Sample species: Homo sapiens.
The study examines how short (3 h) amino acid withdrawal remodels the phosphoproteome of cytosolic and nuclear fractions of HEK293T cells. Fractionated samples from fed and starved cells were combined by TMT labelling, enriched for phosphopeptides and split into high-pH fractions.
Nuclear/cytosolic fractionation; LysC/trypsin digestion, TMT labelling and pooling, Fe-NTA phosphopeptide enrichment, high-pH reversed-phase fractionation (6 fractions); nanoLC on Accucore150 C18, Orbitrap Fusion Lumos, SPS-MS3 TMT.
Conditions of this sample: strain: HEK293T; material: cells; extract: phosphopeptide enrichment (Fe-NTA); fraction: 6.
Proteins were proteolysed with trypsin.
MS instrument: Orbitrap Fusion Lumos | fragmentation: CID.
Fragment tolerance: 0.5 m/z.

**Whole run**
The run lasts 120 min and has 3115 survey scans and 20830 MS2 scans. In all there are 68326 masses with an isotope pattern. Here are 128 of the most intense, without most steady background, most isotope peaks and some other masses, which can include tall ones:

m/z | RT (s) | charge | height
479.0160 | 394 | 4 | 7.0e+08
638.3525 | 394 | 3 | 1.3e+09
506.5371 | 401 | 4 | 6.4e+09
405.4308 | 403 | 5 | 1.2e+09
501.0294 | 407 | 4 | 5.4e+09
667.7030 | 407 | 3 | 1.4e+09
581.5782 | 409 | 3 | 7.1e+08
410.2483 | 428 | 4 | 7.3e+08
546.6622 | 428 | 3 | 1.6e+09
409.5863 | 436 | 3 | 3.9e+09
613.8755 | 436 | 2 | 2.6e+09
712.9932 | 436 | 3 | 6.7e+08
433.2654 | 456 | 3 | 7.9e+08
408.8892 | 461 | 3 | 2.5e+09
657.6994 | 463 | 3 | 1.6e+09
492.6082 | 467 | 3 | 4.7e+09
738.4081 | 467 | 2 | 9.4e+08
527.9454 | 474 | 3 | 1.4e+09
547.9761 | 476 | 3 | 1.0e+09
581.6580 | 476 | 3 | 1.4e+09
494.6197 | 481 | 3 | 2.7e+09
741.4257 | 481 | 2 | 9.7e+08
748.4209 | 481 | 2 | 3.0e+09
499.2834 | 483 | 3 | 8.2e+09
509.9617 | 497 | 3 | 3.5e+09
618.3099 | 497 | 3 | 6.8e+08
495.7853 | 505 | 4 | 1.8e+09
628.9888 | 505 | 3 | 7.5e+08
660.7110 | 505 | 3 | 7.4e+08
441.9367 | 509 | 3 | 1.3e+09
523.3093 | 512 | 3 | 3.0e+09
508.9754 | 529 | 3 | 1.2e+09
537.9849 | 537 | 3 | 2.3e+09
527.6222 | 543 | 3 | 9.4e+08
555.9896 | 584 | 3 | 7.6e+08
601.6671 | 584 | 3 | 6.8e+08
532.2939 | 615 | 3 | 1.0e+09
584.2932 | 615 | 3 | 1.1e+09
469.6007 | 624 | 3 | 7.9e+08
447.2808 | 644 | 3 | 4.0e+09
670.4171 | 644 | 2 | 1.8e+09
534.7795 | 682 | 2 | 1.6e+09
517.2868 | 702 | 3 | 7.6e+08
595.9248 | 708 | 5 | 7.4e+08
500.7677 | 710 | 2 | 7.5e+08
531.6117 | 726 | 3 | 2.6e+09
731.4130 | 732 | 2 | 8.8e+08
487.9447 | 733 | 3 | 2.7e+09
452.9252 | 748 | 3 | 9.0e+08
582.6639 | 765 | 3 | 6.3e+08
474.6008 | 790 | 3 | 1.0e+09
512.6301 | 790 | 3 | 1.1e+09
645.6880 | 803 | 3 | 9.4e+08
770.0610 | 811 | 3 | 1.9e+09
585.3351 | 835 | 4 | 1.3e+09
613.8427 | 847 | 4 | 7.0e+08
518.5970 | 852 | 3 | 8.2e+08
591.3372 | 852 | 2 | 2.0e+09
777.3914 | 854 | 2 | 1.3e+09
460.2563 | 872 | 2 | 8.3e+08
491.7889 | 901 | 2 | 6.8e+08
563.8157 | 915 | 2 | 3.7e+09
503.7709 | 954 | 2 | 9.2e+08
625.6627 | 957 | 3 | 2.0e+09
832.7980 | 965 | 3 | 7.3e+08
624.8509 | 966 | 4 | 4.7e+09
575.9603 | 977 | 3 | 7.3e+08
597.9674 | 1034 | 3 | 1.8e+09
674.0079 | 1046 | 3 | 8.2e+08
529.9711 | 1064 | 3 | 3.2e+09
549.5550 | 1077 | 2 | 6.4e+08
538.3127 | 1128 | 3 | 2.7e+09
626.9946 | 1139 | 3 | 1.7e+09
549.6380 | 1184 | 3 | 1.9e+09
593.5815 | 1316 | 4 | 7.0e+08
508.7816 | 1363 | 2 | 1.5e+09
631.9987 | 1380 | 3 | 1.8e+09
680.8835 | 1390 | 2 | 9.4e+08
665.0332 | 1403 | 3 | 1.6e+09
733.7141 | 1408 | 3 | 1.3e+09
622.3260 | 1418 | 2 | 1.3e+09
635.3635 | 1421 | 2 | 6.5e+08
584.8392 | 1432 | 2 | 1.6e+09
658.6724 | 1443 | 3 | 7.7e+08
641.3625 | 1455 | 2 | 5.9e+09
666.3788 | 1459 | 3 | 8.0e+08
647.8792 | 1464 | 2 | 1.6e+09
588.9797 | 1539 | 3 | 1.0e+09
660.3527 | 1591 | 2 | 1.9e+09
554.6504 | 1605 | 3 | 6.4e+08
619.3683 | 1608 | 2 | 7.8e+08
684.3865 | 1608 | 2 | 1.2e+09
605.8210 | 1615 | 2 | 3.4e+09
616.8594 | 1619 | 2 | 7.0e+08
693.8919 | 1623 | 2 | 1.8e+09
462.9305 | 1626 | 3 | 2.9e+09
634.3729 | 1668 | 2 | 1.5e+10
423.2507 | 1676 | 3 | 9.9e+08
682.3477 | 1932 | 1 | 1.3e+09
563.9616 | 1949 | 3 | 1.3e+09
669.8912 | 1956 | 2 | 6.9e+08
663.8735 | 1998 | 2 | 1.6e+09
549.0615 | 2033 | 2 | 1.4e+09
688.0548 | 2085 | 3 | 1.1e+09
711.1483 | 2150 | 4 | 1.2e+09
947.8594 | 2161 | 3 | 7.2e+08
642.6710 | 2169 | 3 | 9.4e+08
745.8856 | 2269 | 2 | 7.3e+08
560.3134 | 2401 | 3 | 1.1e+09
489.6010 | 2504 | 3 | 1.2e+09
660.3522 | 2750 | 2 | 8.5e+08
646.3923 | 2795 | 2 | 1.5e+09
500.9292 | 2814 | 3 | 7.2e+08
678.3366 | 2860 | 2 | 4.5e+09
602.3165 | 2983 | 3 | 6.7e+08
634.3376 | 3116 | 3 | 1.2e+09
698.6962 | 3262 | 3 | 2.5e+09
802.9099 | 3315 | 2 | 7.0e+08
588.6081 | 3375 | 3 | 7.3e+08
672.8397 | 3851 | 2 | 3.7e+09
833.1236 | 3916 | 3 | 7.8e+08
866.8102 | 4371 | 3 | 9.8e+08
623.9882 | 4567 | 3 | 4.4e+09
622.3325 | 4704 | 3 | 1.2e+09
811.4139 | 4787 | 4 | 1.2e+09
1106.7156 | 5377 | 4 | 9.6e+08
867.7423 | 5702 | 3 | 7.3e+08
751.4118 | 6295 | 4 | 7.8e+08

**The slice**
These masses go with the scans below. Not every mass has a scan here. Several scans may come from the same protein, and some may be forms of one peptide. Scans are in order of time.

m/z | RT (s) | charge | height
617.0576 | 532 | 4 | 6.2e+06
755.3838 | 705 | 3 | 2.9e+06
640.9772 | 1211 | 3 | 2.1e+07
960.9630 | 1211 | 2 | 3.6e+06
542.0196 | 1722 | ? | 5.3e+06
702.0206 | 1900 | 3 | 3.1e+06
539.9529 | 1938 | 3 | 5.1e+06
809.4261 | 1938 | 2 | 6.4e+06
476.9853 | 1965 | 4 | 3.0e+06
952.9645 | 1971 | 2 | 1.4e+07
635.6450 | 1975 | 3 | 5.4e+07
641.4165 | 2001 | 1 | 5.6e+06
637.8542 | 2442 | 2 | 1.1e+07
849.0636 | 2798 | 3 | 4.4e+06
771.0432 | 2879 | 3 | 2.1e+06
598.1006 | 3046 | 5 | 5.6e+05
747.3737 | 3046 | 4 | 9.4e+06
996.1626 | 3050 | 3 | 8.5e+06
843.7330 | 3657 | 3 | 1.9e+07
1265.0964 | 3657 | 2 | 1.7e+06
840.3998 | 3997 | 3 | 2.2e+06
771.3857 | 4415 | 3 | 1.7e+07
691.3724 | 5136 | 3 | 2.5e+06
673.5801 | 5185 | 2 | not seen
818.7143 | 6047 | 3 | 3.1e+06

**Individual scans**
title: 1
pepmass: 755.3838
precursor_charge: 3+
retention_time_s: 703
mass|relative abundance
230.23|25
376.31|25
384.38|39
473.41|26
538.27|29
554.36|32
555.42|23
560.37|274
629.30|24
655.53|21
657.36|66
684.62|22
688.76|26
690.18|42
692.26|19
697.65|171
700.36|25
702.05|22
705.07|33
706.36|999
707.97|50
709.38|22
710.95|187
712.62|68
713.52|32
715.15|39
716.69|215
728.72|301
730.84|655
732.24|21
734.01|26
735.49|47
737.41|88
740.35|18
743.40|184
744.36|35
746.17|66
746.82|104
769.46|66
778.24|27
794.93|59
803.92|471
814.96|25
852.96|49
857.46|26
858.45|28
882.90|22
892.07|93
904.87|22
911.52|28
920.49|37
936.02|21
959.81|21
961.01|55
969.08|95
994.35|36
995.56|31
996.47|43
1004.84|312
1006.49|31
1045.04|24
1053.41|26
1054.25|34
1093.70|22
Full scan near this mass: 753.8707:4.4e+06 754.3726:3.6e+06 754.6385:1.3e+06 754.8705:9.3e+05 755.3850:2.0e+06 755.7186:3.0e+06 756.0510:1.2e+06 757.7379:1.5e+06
Proposed sequence: unknown

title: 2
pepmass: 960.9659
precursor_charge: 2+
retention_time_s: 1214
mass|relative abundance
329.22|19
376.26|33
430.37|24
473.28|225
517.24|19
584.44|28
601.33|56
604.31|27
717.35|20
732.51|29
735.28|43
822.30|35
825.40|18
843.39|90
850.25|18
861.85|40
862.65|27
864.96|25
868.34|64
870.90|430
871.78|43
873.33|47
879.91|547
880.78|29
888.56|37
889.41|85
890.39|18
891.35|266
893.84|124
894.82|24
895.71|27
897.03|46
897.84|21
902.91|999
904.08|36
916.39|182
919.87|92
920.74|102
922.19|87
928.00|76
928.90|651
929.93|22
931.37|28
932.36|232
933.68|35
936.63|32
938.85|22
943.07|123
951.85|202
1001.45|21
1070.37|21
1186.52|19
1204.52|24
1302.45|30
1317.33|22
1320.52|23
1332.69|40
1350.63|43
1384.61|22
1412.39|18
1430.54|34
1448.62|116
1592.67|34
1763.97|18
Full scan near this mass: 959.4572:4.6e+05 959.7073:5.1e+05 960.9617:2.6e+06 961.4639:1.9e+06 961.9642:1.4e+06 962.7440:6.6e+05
Proposed sequence: [TMT6plex]-VTSSMSS[Phospho]PSM[Oxidation]QPK[TMT6plex]
Match confidence: 0.95
From: Liprin-alpha-1 (PPFIA1, Q13136)
Ions assigned:
| m/z | ion |
|---|---|
| 891.35 | b(7)-H3PO4 |
| 932.36 | y(6) |
| 473.28 | y(2) |
| 951.85 | precursor-H2O 2+ |
| 1448.62 | b(11) |
| 601.33 | y(3) |
| 735.28 | b(5) |
| 1350.63 | b(11)-H3PO4 |
| 822.30 | b(6) |
| 1592.67 | y(12) |
| 1430.54 | b(11)-H2O |
| 376.26 | y(1) |
| 1302.45 | b(10)-H2O |
| 584.44 | y(3)-NH3 |
| 604.31 | b(4) |
| 430.37 | b(2) |
| 1320.52 | b(10) |
| 1001.45 | y(7)-H3PO4 |
| 717.35 | b(5)-H2O |
| 1186.52 | y(8) |
| 517.24 | b(3) |
| 329.22 | b(1) |

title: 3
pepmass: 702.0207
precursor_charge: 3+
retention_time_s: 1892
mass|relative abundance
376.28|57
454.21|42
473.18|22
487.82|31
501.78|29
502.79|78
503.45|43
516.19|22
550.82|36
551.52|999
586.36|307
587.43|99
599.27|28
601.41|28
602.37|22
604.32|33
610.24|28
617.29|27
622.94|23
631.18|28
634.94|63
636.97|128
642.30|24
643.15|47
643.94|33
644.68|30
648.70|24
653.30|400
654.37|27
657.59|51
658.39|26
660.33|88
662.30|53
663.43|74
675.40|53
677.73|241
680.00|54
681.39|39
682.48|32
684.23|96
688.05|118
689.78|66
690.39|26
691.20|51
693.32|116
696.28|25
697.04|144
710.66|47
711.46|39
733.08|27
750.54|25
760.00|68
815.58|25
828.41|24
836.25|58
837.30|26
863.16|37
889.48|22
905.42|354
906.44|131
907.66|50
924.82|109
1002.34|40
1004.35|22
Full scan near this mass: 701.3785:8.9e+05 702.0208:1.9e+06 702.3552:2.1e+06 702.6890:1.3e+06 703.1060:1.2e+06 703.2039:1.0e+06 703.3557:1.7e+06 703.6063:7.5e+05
Proposed sequence: [TMT6plex]-FSEQDS[Phospho]PPPSHPLK[TMT6plex]
Match confidence: 0.99
From: Ubiquitin carboxyl-terminal hydrolase 20 (USP20, Q9Y2K6)
Ions assigned:
| m/z | ion |
|---|---|
| 551.52 | y(8) 2+ |
| 905.42 | b(6)-H3PO4 |
| 586.36 | y(3) |
| 906.44 | b(6)-H3PO4 isotope |
| 693.32 | a(4) |
| 587.43 | y(3) isotope |
| 836.25 | b(5) |
| 376.28 | y(1) |
| 837.30 | b(5) isotope |

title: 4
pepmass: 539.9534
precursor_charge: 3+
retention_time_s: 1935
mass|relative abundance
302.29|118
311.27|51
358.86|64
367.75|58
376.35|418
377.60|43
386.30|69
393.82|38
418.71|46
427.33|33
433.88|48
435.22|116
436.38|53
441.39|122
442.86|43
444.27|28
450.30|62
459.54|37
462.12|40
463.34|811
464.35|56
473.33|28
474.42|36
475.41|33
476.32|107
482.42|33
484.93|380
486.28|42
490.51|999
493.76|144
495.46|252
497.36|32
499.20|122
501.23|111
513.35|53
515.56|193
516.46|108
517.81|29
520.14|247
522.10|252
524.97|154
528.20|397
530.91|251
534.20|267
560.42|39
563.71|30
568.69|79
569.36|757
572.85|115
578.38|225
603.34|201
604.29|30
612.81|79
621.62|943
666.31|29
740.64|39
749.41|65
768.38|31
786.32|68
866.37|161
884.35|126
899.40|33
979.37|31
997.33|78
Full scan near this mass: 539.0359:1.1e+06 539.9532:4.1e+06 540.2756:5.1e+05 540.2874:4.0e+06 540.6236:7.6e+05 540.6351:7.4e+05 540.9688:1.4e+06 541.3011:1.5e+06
Proposed sequence: [TMT6plex]-TIS[Phospho]DGTISASK[TMT6plex]
Match confidence: 0.95
From: Formin-binding protein 1-like (FNBP1L, Q5T0N5)
Ions assigned:
| m/z | ion |
|---|---|
| 490.51 | b(7)-H2O 2+ |
| 621.62 | y(4) or b(10) 2+ |
| 463.34 | y(2) |
| 569.36 | b(9)-H2O 2+ |
| 376.35 | y(1) |
| 495.46 | y(8)-H2O 2+ |
| 578.38 | b(9) 2+ |
| 603.34 | y(4)-H2O |
| 866.37 | b(6)-H2O |
| 493.76 | b(8)-H3PO4 2+ |
| 884.35 | b(6) |
| 499.20 | b(7) 2+ |
| 572.85 | b(10)-H3PO4 2+ |
| 450.30 | b(7)-H3PO4 2+ |
| 367.75 | y(5) 2+ |
| 464.35 | y(2) isotope |
| 513.35 | b(3)-H3PO4 |
| 442.86 | b(6) 2+ |
| 393.82 | b(6)-H3PO4 2+ |
| 604.29 | y(4)-H2O isotope |
| 444.27 | b(2) |

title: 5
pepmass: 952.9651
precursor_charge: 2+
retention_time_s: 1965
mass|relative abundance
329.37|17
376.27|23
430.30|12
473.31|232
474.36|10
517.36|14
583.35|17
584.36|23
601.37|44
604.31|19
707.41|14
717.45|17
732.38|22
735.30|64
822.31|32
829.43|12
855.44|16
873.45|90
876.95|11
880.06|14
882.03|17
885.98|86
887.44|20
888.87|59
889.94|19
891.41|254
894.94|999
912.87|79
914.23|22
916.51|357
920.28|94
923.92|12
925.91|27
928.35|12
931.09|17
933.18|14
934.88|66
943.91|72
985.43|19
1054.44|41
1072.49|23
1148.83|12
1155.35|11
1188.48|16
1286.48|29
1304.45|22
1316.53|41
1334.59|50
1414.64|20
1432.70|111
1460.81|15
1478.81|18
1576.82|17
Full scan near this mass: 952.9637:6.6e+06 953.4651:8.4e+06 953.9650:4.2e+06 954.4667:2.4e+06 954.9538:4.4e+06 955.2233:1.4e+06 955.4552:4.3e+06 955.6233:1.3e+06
Relative to scan 2, this peptide measures about 16.00 Da lighter. Shared peaks include scan 2's b(2), b(5), b(6), y(1), y(2) and y(3). Moved by the same mass: scan 2's b(10) to 1304.45, b(11) to 1432.70, y(6) to 916.51.
Proposed sequence: [TMT6plex]-VTSSMSS[Phospho]PSMQPK[TMT6plex]
Match confidence: 0.98
From: Liprin-alpha-1 (PPFIA1, Q13136)
Ions assigned:
| m/z | ion |
|---|---|
| 916.51 | y(6) |
| 891.41 | b(7)-H3PO4 |
| 473.31 | y(2) |
| 1432.70 | b(11) |
| 943.91 | precursor-H2O 2+ |
| 735.30 | b(5) |
| 1334.59 | b(11)-H3PO4 |
| 601.37 | y(3) |
| 822.31 | b(6) |
| 1286.48 | b(10)-H2O |
| 376.27 | y(1) |
| 584.36 | y(3)-NH3 |
| 1072.49 | y(8)-H3PO4 |
| 1304.45 | b(10) |
| 732.38 | y(4) |
| 985.43 | y(7)-H3PO4 |
| 430.30 | b(2) |
| 474.36 | y(2) isotope |

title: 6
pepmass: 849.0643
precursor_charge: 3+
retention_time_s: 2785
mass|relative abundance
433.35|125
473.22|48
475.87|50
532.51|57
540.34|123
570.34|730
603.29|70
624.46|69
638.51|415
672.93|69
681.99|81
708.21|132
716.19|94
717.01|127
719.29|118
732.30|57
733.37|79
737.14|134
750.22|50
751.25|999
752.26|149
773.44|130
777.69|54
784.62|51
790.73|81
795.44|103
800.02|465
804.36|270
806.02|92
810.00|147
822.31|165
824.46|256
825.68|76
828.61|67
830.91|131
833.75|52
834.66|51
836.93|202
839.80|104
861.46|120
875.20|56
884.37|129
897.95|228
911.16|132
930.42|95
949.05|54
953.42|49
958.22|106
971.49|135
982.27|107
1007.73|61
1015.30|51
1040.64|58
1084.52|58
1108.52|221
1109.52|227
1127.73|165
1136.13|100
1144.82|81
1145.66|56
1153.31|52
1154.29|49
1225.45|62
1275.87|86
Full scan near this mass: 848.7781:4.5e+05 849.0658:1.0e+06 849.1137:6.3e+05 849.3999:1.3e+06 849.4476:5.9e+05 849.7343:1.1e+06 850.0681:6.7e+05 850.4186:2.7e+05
Proposed sequence: [TMT6plex]-SM[Oxidation]SSIPPYPASSLASSS[Phospho]PPGSGR
Match confidence: 0.90
Runners-up: [TMT6plex]-SM[Oxidation]SSIPPYPASSLASS[Phospho]SPPGSGR (prob. 0.05)
Too few site-determining ions to place the modification firmly.
From: Liprin-alpha-1 (PPFIA1, Q13136)
Ions assigned under the best match:
| m/z | ion |
|---|---|
| 751.25 | b(5) |
| 570.34 | y(6) |
| 638.51 | b(4) |
| 824.46 | y(8) |
| 897.95 | y(18) 2+ |
| 1108.52 | b(8) or b(21)-H3PO4 2+ |
| 752.26 | b(5) isotope |
| 737.14 | y(7) |
| 911.16 | y(9) |
| 773.44 | b(13)-H2O 2+ |
| 884.37 | y(10)-H3PO4 |
| 717.01 | b(12)-H2O 2+ |
| 861.46 | b(15) 2+ |
| 719.29 | y(15) 2+ or y(7)-H2O |
| 982.27 | y(10) |
| 733.37 | b(5)-H2O |
| 1084.52 | y(12)-H3PO4 |
| 949.05 | y(20)-H3PO4 2+ |
| 473.22 | y(5) |

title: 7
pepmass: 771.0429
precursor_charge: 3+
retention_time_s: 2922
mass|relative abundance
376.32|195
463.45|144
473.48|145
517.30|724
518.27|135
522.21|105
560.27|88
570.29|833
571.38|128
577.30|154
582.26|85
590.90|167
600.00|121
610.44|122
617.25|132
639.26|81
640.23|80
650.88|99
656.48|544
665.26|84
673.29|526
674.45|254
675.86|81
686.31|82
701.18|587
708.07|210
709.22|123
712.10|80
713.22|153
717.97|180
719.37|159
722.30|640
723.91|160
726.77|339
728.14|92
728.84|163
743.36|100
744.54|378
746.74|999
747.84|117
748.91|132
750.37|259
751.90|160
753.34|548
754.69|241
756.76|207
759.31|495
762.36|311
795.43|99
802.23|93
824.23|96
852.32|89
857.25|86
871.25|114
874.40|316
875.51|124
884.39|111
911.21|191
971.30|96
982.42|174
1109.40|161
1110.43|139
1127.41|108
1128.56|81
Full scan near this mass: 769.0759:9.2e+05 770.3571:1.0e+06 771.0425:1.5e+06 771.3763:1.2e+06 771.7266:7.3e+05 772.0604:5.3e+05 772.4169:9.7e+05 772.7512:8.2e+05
Compared with scan 6, the neutral mass is about 234.06 Da lighter. Recurring here: scan 6's y(6), y(8) and y(10). Moved by the same mass, divided by the ion's charge: scan 6's b(5) to 517.30 (b(3) here), b(15) 2+ to 744.54 (b(13) 2+ here).
Proposed sequence: [TMT6plex]-SSIPPYPASSLASSS[Phospho]PPGSGR
Match confidence: 0.80
Runners-up: [TMT6plex]-SSIPPYPASSLASS[Phospho]SPPGSGR (prob. 0.15); [TMT6plex]-SSIPPYPASSLAS[Phospho]SSPPGSGR (prob. 0.05)
Too few site-determining ions to place the modification firmly.
From: Liprin-alpha-1 (PPFIA1, Q13136)
Ions assigned under the best match:
| m/z | ion |
|---|---|
| 570.29 | y(6) |
| 517.30 | b(3) |
| 701.18 | b(12) 2+ |
| 656.48 | b(11)-H2O 2+ |
| 744.54 | b(13) 2+ |
| 874.40 | b(6) |
| 376.32 | y(4) or a(2) |
| 911.21 | y(9) or b(16)-H2O 2+ |
| 982.42 | y(10) |
| 719.37 | y(15) 2+ or y(7)-H2O |
| 518.27 | b(3) isotope |
| 571.38 | y(6) isotope |
| 875.51 | b(6) isotope |
| 871.25 | b(16)-H3PO4 2+ or b(15) 2+ |
| 884.39 | y(10)-H3PO4 |
| 824.23 | y(8) |
| 665.26 | b(11) 2+ |
| 639.26 | y(7)-H3PO4 |

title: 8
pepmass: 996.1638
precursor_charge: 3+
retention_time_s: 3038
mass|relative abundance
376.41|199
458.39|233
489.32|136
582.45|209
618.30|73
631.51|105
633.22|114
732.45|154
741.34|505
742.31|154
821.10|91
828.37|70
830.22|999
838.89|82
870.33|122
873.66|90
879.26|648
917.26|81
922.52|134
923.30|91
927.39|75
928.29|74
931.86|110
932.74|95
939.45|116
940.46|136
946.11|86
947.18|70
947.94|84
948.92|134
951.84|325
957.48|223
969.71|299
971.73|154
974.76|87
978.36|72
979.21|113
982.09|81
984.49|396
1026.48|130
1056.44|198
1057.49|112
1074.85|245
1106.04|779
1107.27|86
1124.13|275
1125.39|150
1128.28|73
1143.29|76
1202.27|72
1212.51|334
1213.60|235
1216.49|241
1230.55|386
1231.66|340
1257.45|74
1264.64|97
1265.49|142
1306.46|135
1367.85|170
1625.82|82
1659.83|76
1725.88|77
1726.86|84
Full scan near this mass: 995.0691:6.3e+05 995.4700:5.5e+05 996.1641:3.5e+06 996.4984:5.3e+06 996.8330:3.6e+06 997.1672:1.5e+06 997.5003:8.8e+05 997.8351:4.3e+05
Proposed sequence: [TMT6plex]-VEPADSVESSPPSITHS[Phospho]PQNELK[TMT6plex]
Match confidence: 0.99
From: Zinc finger protein 800 (ZNF800, Q2TB10)
Ions assigned:
| m/z | ion |
|---|---|
| 830.22 | y(12) 2+ |
| 879.26 | y(13) 2+ |
| 741.34 | b(5) |
| 1230.55 | b(10) |
| 1231.66 | b(10) isotope |
| 1212.51 | b(10)-H2O |
| 1074.85 | y(18)-H3PO4 2+ |
| 1216.49 | y(20) 2+ |
| 1213.60 | b(10)-H2O isotope |
| 458.39 | b(2) |
| 957.48 | y(6) |
| 582.45 | y(8)-H3PO4 2+ |
| 376.41 | y(1) |
| 1056.44 | b(8) |
| 742.31 | b(5) isotope |
| 732.45 | y(4) |
| 1125.39 | b(9)-H2O |
| 1265.49 | y(21) 2+ |
| 940.46 | y(6)-NH3 |
| 489.32 | y(2) |
| 1306.46 | b(22) 2+ |
| 922.52 | y(14) 2+ |
| 1026.48 | y(7)-H3PO4 |
| 939.45 | y(6)-H2O |
| 1057.49 | b(8) isotope |
| 931.86 | b(16) 2+ |
| 631.51 | y(8) 2+ |
| 1264.64 | y(9)-H3PO4 |
| 873.66 | y(14)-H3PO4 2+ |
| 1726.86 | b(15) isotope |
| 917.26 | y(15)-H3PO4 2+ |
| 1725.88 | b(15) |
| 1659.83 | y(12) |
| 1143.29 | b(9) |
| 927.39 | b(7) |
| 1257.45 | b(22)-H3PO4 2+ |
| 1128.28 | b(19) 2+ |
| 618.30 | y(3) |
| 828.37 | b(6) |

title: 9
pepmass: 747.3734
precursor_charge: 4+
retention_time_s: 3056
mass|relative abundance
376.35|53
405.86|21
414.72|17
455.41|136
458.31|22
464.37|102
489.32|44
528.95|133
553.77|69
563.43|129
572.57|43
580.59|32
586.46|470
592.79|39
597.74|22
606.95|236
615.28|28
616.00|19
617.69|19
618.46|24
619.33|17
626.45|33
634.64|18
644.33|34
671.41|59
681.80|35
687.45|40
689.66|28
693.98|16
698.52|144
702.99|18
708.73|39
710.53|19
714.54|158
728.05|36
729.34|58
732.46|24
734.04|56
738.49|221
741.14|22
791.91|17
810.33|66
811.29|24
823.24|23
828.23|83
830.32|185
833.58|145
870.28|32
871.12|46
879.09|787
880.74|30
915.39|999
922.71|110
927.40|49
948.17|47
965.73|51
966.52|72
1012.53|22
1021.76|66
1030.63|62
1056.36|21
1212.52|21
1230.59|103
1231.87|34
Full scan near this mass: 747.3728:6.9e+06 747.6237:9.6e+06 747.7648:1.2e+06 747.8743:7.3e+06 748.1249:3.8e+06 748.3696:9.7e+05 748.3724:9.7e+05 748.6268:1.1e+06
The same neutral mass as scan 8, in a different charge state and at about the same time. Recurring here: scan 8's b(7), b(10), y(1), y(2), y(3), y(4), y(13) 2+ and y(14) 2+.
Proposed sequence: [TMT6plex]-VEPADSVESSPPSITHS[Phospho]PQNELK[TMT6plex]
Match confidence: 0.85
Runners-up: [TMT6plex]-VEPADSVESSPPSIT[Phospho]HSPQNELK[TMT6plex] (prob. 0.10)
Too few site-determining ions to place the modification firmly.
From: Zinc finger protein 800 (ZNF800, Q2TB10)
Ions assigned under the best match:
| m/z | ion |
|---|---|
| 879.09 | y(13) 2+ |
| 586.46 | y(13) 3+ |
| 738.49 | y(10) 2+ |
| 830.32 | y(12) 2+ or y(13)-H3PO4 2+ |
| 714.54 | y(4)-H2O or y(17)-H2O 3+ |
| 528.95 | b(8) 2+ |
| 922.71 | y(14) 2+ |
| 1230.59 | b(10) |
| 464.37 | b(7) 2+ |
| 828.23 | b(6) |
| 810.33 | b(6)-H2O |
| 1030.63 | y(16) 2+ |
| 376.35 | y(1) |
| 927.40 | b(7) |
| 489.32 | y(2) |
| 626.45 | b(4) |
| 732.46 | y(4) |
| 618.46 | y(3) |
| 811.29 | b(6)-H2O isotope |
| 458.31 | b(2) |
| 1212.52 | b(10)-H2O |

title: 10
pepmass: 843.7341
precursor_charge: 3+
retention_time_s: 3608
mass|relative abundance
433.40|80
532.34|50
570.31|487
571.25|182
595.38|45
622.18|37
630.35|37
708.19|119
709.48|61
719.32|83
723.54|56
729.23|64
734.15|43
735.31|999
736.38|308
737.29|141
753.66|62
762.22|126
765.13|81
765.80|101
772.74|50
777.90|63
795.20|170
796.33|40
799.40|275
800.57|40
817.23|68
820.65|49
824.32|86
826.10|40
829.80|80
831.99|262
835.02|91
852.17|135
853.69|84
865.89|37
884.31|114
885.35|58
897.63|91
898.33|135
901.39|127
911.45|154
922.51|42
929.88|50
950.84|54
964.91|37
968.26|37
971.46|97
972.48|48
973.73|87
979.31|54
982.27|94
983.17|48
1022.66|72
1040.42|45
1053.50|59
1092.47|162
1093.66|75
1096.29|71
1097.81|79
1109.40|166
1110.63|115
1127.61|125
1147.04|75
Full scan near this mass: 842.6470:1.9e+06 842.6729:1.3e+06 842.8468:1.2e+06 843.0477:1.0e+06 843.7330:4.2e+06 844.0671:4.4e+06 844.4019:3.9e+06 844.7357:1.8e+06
Relative to scan 6, the neutral mass is about 15.99 Da lighter. Shared peaks include scan 6's y(6), y(8), y(10) and y(18) 2+. Moved by the same mass, divided by the ion's charge: that scan's b(4) to 622.18, b(5) to 735.31, b(15) 2+ to 853.69.
Proposed sequence: [TMT6plex]-SMSSIPPYPASSLASSS[Phospho]PPGSGR
Match confidence: 0.85
Runners-up: anything else (prob. 0.15)
From: Liprin-alpha-1 (PPFIA1, Q13136)
Ions assigned:
| m/z | ion |
|---|---|
| 735.31 | b(5) |
| 570.31 | y(6) |
| 736.38 | b(5) isotope |
| 571.25 | y(6) isotope |
| 1092.47 | b(8) |
| 911.45 | y(9) or b(7)-H2O |
| 898.33 | y(18) 2+ |
| 901.39 | a(7) |
| 884.31 | y(10)-H3PO4 |
| 971.46 | b(17)-H2O 2+ |
| 982.27 | y(10) |
| 824.32 | y(8) |
| 853.69 | b(15) 2+ |
| 719.32 | y(15) 2+ |
| 1093.66 | b(8) isotope |
| 885.35 | y(10)-H3PO4 isotope |
| 983.17 | y(10) isotope |
| 622.18 | b(4) |

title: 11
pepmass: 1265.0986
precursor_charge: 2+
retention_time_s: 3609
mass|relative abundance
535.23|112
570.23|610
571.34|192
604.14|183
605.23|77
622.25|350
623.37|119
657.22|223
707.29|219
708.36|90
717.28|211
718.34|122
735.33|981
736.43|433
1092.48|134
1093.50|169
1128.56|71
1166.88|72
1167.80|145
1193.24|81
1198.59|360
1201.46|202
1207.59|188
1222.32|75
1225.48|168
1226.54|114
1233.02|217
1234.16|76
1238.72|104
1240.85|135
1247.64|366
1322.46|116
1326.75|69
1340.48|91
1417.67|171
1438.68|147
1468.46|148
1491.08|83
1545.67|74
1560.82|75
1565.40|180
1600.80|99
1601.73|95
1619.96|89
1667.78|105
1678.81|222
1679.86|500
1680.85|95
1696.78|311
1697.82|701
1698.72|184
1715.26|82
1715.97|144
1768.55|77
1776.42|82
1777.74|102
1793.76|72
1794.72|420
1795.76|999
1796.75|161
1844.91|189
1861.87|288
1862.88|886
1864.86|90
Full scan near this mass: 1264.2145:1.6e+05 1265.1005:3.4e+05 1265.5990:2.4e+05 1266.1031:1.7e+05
Proposed sequence: [TMT6plex]-SMSSIPPYPASS[Phospho]LASSSPPGSGR
Match confidence: 0.40
Runners-up: [TMT6plex]-SMSSIPPYPAS[Phospho]SLASSSPPGSGR (prob. 0.35); [TMT6plex]-SMSSIPPYPASSLASS[Phospho]SPPGSGR (prob. 0.05); anything else (prob. 0.20)
Too few site-determining ions to place the modification firmly.
From: Liprin-alpha-1 (PPFIA1, Q13136), if the peptide is right
Ions assigned under the best match:
| m/z | ion |
|---|---|
| 735.33 | b(5) |
| 1697.82 | y(17) |
| 570.23 | y(6) |
| 736.43 | b(5) isotope |
| 1794.72 | y(18) |
| 622.25 | b(4) |
| 1696.78 | y(18)-H3PO4 |
| 1861.87 | b(17)-H3PO4 |
| 657.22 | y(7) |
| 707.29 | a(5) |
| 717.28 | b(5)-H2O |
| 571.34 | y(6) isotope |
| 604.14 | b(4)-H2O |
| 1092.48 | b(8) |
| 718.34 | b(5)-H2O isotope |
| 623.37 | b(4) isotope |
| 1322.46 | y(14)-H2O |
| 535.23 | b(3) |
| 1777.74 | y(18)-NH3 |
| 1600.80 | b(14)-H3PO4 |
| 1601.73 | b(14)-H3PO4 isotope |
| 1340.48 | y(14) |

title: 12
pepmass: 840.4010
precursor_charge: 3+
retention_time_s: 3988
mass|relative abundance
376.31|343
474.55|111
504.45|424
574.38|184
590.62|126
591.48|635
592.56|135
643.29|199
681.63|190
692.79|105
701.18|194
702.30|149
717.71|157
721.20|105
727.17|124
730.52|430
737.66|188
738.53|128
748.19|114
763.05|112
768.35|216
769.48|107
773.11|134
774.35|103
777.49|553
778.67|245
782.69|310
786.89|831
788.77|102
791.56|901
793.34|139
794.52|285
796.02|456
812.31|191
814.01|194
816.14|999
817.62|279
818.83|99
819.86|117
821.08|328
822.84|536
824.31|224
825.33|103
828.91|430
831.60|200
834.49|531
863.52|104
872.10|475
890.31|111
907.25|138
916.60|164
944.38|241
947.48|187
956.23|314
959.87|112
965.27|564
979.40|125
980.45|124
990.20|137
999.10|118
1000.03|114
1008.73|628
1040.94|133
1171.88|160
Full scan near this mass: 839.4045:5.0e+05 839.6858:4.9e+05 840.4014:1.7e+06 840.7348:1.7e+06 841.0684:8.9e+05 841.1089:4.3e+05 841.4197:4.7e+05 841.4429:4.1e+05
Proposed sequence: [TMT6plex]-DTQS[Phospho]PSTC[Carbamidomethyl]SEGLLGWSQK[TMT6plex]
Match confidence: 0.60
Runners-up: [TMT6plex]-DTQSPS[Phospho]TC[Carbamidomethyl]SEGLLGWSQK[TMT6plex] (prob. 0.10); [TMT6plex]-DT[Phospho]QSPSTC[Carbamidomethyl]SEGLLGWSQK[TMT6plex] (prob. 0.10); [TMT6plex]-DTQSPST[Phospho]C[Carbamidomethyl]SEGLLGWSQK[TMT6plex] (prob. 0.10)
Too few site-determining ions to place the modification firmly.
From: 182 kDa tankyrase-1-binding protein (TNKS1BP1, Q9C0C2)
Ions assigned under the best match:
| m/z | ion |
|---|---|
| 786.89 | b(12) 2+ |
| 591.48 | y(3) |
| 1008.73 | b(16) 2+ |
| 965.27 | b(15) 2+ |
| 777.49 | y(4) |
| 822.84 | b(14)-H3PO4 2+ |
| 834.49 | y(5) |
| 872.10 | b(14) 2+ |
| 730.52 | b(11) 2+ |
| 504.45 | y(2) |
| 376.31 | y(1) |
| 956.23 | b(15)-H2O 2+ |
| 794.52 | b(13)-H3PO4 2+ |
| 778.67 | y(4) isotope |
| 643.29 | b(4)-H3PO4 |
| 681.63 | b(11)-H3PO4 2+ |
| 947.48 | y(6) |
| 574.38 | b(3) |
| 592.56 | y(3) isotope |
| 474.55 | y(6) 2+ |
| 890.31 | y(14) 2+ |
| 692.79 | b(10)-H2O 2+ |

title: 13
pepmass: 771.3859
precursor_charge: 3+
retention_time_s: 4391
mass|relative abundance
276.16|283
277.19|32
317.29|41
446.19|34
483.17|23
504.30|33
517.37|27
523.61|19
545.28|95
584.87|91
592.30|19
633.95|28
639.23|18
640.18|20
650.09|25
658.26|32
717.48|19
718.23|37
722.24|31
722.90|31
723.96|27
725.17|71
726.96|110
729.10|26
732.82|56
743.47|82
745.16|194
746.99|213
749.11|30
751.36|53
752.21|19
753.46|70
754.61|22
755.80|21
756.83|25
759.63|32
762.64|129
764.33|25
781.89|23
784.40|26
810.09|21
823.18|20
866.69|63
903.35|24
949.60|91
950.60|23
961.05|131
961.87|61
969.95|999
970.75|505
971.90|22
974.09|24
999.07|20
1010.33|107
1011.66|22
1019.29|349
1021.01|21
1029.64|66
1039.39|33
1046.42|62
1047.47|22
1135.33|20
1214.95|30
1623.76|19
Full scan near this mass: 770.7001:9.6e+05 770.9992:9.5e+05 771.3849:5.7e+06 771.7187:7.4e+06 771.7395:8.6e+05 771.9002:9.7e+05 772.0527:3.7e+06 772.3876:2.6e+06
Proposed sequence: [TMT6plex]-SPS[Phospho]LESLSRPPSLGFGDTR
Match confidence: 0.55
Runners-up: [TMT6plex]-S[Phospho]PSLESLSRPPSLGFGDTR (prob. 0.40)
Too few site-determining ions to place the modification firmly.
From: Cytospin-B (SPECC1, Q5M775)
Ions assigned under the best match:
| m/z | ion |
|---|---|
| 969.95 | b(17)-H3PO4 2+ |
| 1019.29 | b(17) 2+ |
| 276.16 | y(2) |
| 745.16 | y(14) 2+ |
| 1010.33 | b(17)-H2O 2+ |
| 949.60 | y(9) |
| 584.87 | b(9)-H3PO4 2+ |
| 866.69 | y(16) 2+ |
| 1046.42 | y(10) |
| 317.29 | b(1) |
| 950.60 | y(9) isotope |
| 483.17 | b(3)-H3PO4 |
| 781.89 | b(13)-H3PO4 2+ |
| 1047.47 | y(10) isotope |
| 810.09 | y(15) 2+ |

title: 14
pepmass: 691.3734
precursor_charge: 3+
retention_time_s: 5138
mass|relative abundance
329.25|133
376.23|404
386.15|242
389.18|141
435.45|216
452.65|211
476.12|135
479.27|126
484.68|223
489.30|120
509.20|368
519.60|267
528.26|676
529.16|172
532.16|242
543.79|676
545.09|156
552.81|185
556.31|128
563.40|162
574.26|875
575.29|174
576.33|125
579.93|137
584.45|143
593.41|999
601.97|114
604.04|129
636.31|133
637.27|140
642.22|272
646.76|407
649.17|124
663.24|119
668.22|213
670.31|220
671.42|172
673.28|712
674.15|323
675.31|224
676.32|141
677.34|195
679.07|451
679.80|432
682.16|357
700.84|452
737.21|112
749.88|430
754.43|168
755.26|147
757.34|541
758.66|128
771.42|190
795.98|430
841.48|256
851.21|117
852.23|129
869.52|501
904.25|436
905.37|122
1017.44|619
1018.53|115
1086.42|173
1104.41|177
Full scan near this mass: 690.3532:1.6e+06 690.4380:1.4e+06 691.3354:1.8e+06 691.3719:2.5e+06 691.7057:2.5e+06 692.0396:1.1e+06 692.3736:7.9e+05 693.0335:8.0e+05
Proposed sequence: [TMT6plex]-EADLVFISVNT[Phospho]PTK[TMT6plex]
Match confidence: 0.98
From: UDP-glucose 6-dehydrogenase (UGDH, O60701)
Ions assigned:
| m/z | ion |
|---|---|
| 593.41 | b(9)-H2O 2+ |
| 574.26 | y(3) |
| 528.26 | y(7) 2+ |
| 543.79 | b(8)-H2O 2+ |
| 1017.44 | b(7) |
| 757.34 | b(5) |
| 869.52 | y(5) |
| 700.84 | b(11)-H3PO4 2+ |
| 749.88 | b(11) 2+ |
| 376.23 | y(1) |
| 509.20 | b(7) 2+ |
| 484.68 | y(6) 2+ |
| 771.42 | y(5)-H3PO4 |
| 552.81 | b(8) 2+ |
| 575.29 | y(3) isotope |
| 755.26 | y(4) |
| 556.31 | y(3)-H2O |
| 479.27 | y(7)-H3PO4 2+ |
| 1018.53 | b(7) isotope |

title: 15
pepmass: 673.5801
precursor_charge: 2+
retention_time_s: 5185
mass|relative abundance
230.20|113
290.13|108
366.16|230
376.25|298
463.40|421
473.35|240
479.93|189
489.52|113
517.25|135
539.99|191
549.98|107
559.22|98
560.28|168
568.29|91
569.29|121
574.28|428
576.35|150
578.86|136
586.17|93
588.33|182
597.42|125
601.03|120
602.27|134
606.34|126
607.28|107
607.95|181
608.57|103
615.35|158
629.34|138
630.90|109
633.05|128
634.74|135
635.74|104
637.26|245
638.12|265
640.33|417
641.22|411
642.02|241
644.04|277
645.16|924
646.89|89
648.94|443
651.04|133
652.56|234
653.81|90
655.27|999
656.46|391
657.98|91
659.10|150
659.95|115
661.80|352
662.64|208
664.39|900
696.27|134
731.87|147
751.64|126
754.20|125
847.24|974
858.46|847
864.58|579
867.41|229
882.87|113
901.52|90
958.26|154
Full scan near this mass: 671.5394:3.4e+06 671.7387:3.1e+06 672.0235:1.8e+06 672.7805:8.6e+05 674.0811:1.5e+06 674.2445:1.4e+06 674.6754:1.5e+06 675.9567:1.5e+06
Proposed sequence: no reliable match

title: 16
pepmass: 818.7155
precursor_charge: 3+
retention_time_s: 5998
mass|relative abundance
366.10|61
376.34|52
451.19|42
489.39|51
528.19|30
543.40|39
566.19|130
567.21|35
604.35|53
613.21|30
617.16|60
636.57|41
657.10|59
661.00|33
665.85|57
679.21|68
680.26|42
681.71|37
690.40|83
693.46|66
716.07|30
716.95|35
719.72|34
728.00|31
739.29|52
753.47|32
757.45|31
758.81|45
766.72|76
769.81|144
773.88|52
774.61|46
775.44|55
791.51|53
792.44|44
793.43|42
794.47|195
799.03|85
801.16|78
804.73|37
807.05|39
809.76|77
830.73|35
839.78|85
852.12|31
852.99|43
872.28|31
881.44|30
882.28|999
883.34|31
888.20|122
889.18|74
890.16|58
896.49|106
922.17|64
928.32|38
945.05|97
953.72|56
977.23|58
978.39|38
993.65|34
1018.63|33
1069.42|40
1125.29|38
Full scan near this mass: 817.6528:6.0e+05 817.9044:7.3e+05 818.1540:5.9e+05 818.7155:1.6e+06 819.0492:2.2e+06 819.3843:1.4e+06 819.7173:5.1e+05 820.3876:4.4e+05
Proposed sequence: [TMT6plex]-SNIS[Phospho]PNFNFM[Oxidation]GQLLDFER
Match confidence: 0.90
Runners-up: [TMT6plex]-S[Phospho]NISPNFNFM[Oxidation]GQLLDFER (prob. 0.10)
Too few site-determining ions to place the modification firmly.
From: Dual specificity protein phosphatase 9 (DUSP9, Q99956) (or a close relative)
Ions assigned under the best match:
| m/z | ion |
|---|---|
| 566.19 | y(4) |
| 888.20 | b(13) 2+ |
| 945.05 | b(14) 2+ |
| 839.78 | b(13)-H3PO4 2+ |
| 690.40 | b(10)-H3PO4 2+ |
| 766.72 | y(12) 2+ |
| 679.21 | y(5) |
| 922.17 | b(6) |
| 977.23 | y(8) |
| 451.19 | y(3) |
| 978.39 | y(8) isotope |
| 567.21 | y(4) isotope |
| 872.28 | y(14) 2+ |
| 613.21 | b(4)-H3PO4 |

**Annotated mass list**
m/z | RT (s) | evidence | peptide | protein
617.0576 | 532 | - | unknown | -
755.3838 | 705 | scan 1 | unknown | -
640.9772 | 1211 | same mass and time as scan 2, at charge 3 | [TMT6plex]-VTSSMSS[Phospho]PSM[Oxidation]QPK[TMT6plex] | PPFIA1
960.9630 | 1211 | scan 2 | [TMT6plex]-VTSSMSS[Phospho]PSM[Oxidation]QPK[TMT6plex] | PPFIA1
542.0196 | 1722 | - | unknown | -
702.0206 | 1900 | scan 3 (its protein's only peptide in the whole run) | [TMT6plex]-FSEQDS[Phospho]PPPSHPLK[TMT6plex] | USP20 (rests on one peptide)
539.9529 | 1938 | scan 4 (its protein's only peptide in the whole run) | [TMT6plex]-TIS[Phospho]DGTISASK[TMT6plex] | FNBP1L (rests on one peptide)
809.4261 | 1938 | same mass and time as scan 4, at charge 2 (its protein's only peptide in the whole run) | [TMT6plex]-TIS[Phospho]DGTISASK[TMT6plex] | FNBP1L (rests on one peptide)
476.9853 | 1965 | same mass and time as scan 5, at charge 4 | [TMT6plex]-VTSSMSS[Phospho]PSMQPK[TMT6plex] | PPFIA1
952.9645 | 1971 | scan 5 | [TMT6plex]-VTSSMSS[Phospho]PSMQPK[TMT6plex] | PPFIA1
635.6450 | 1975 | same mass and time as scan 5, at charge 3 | [TMT6plex]-VTSSMSS[Phospho]PSMQPK[TMT6plex] | PPFIA1
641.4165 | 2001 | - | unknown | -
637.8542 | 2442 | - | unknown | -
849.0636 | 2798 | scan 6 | [TMT6plex]-SM[Oxidation]SSIPPYPASSLASSS[Phospho]PPGSGR (site uncertain) | PPFIA1
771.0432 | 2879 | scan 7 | [TMT6plex]-SSIPPYPASSLASSS[Phospho]PPGSGR (site uncertain) | PPFIA1
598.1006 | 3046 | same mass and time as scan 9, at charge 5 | [TMT6plex]-VEPADSVESSPPSITHS[Phospho]PQNELK[TMT6plex] (site uncertain) | ZNF800
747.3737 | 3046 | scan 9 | [TMT6plex]-VEPADSVESSPPSITHS[Phospho]PQNELK[TMT6plex] (site uncertain) | ZNF800
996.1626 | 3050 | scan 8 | [TMT6plex]-VEPADSVESSPPSITHS[Phospho]PQNELK[TMT6plex] | ZNF800
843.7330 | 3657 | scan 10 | [TMT6plex]-SMSSIPPYPASSLASSS[Phospho]PPGSGR | PPFIA1
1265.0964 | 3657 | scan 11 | [TMT6plex]-SMSSIPPYPASS[Phospho]LASSSPPGSGR (only a guess) | PPFIA1, if the peptide is right
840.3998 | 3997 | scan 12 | [TMT6plex]-DTQS[Phospho]PSTC[Carbamidomethyl]SEGLLGWSQK[TMT6plex] (site uncertain) | TNKS1BP1
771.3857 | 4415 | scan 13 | [TMT6plex]-SPS[Phospho]LESLSRPPSLGFGDTR (site uncertain) | SPECC1
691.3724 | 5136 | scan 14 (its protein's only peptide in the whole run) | [TMT6plex]-EADLVFISVNT[Phospho]PTK[TMT6plex] | UGDH (rests on one peptide)
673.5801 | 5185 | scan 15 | unknown | -
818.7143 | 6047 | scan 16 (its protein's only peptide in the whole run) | [TMT6plex]-SNIS[Phospho]PNFNFM[Oxidation]GQLLDFER (site uncertain) | DUSP9 (or a close relative) (rests on one peptide)

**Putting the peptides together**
- Scans 2, 5, 6, 7 and 10: 3 peptides of Liprin-alpha-1 (PPFIA1, Q13136). These scans cover residues 677-699 and 1166-1178 of its 1202 residues. Scan 11 may belong here too.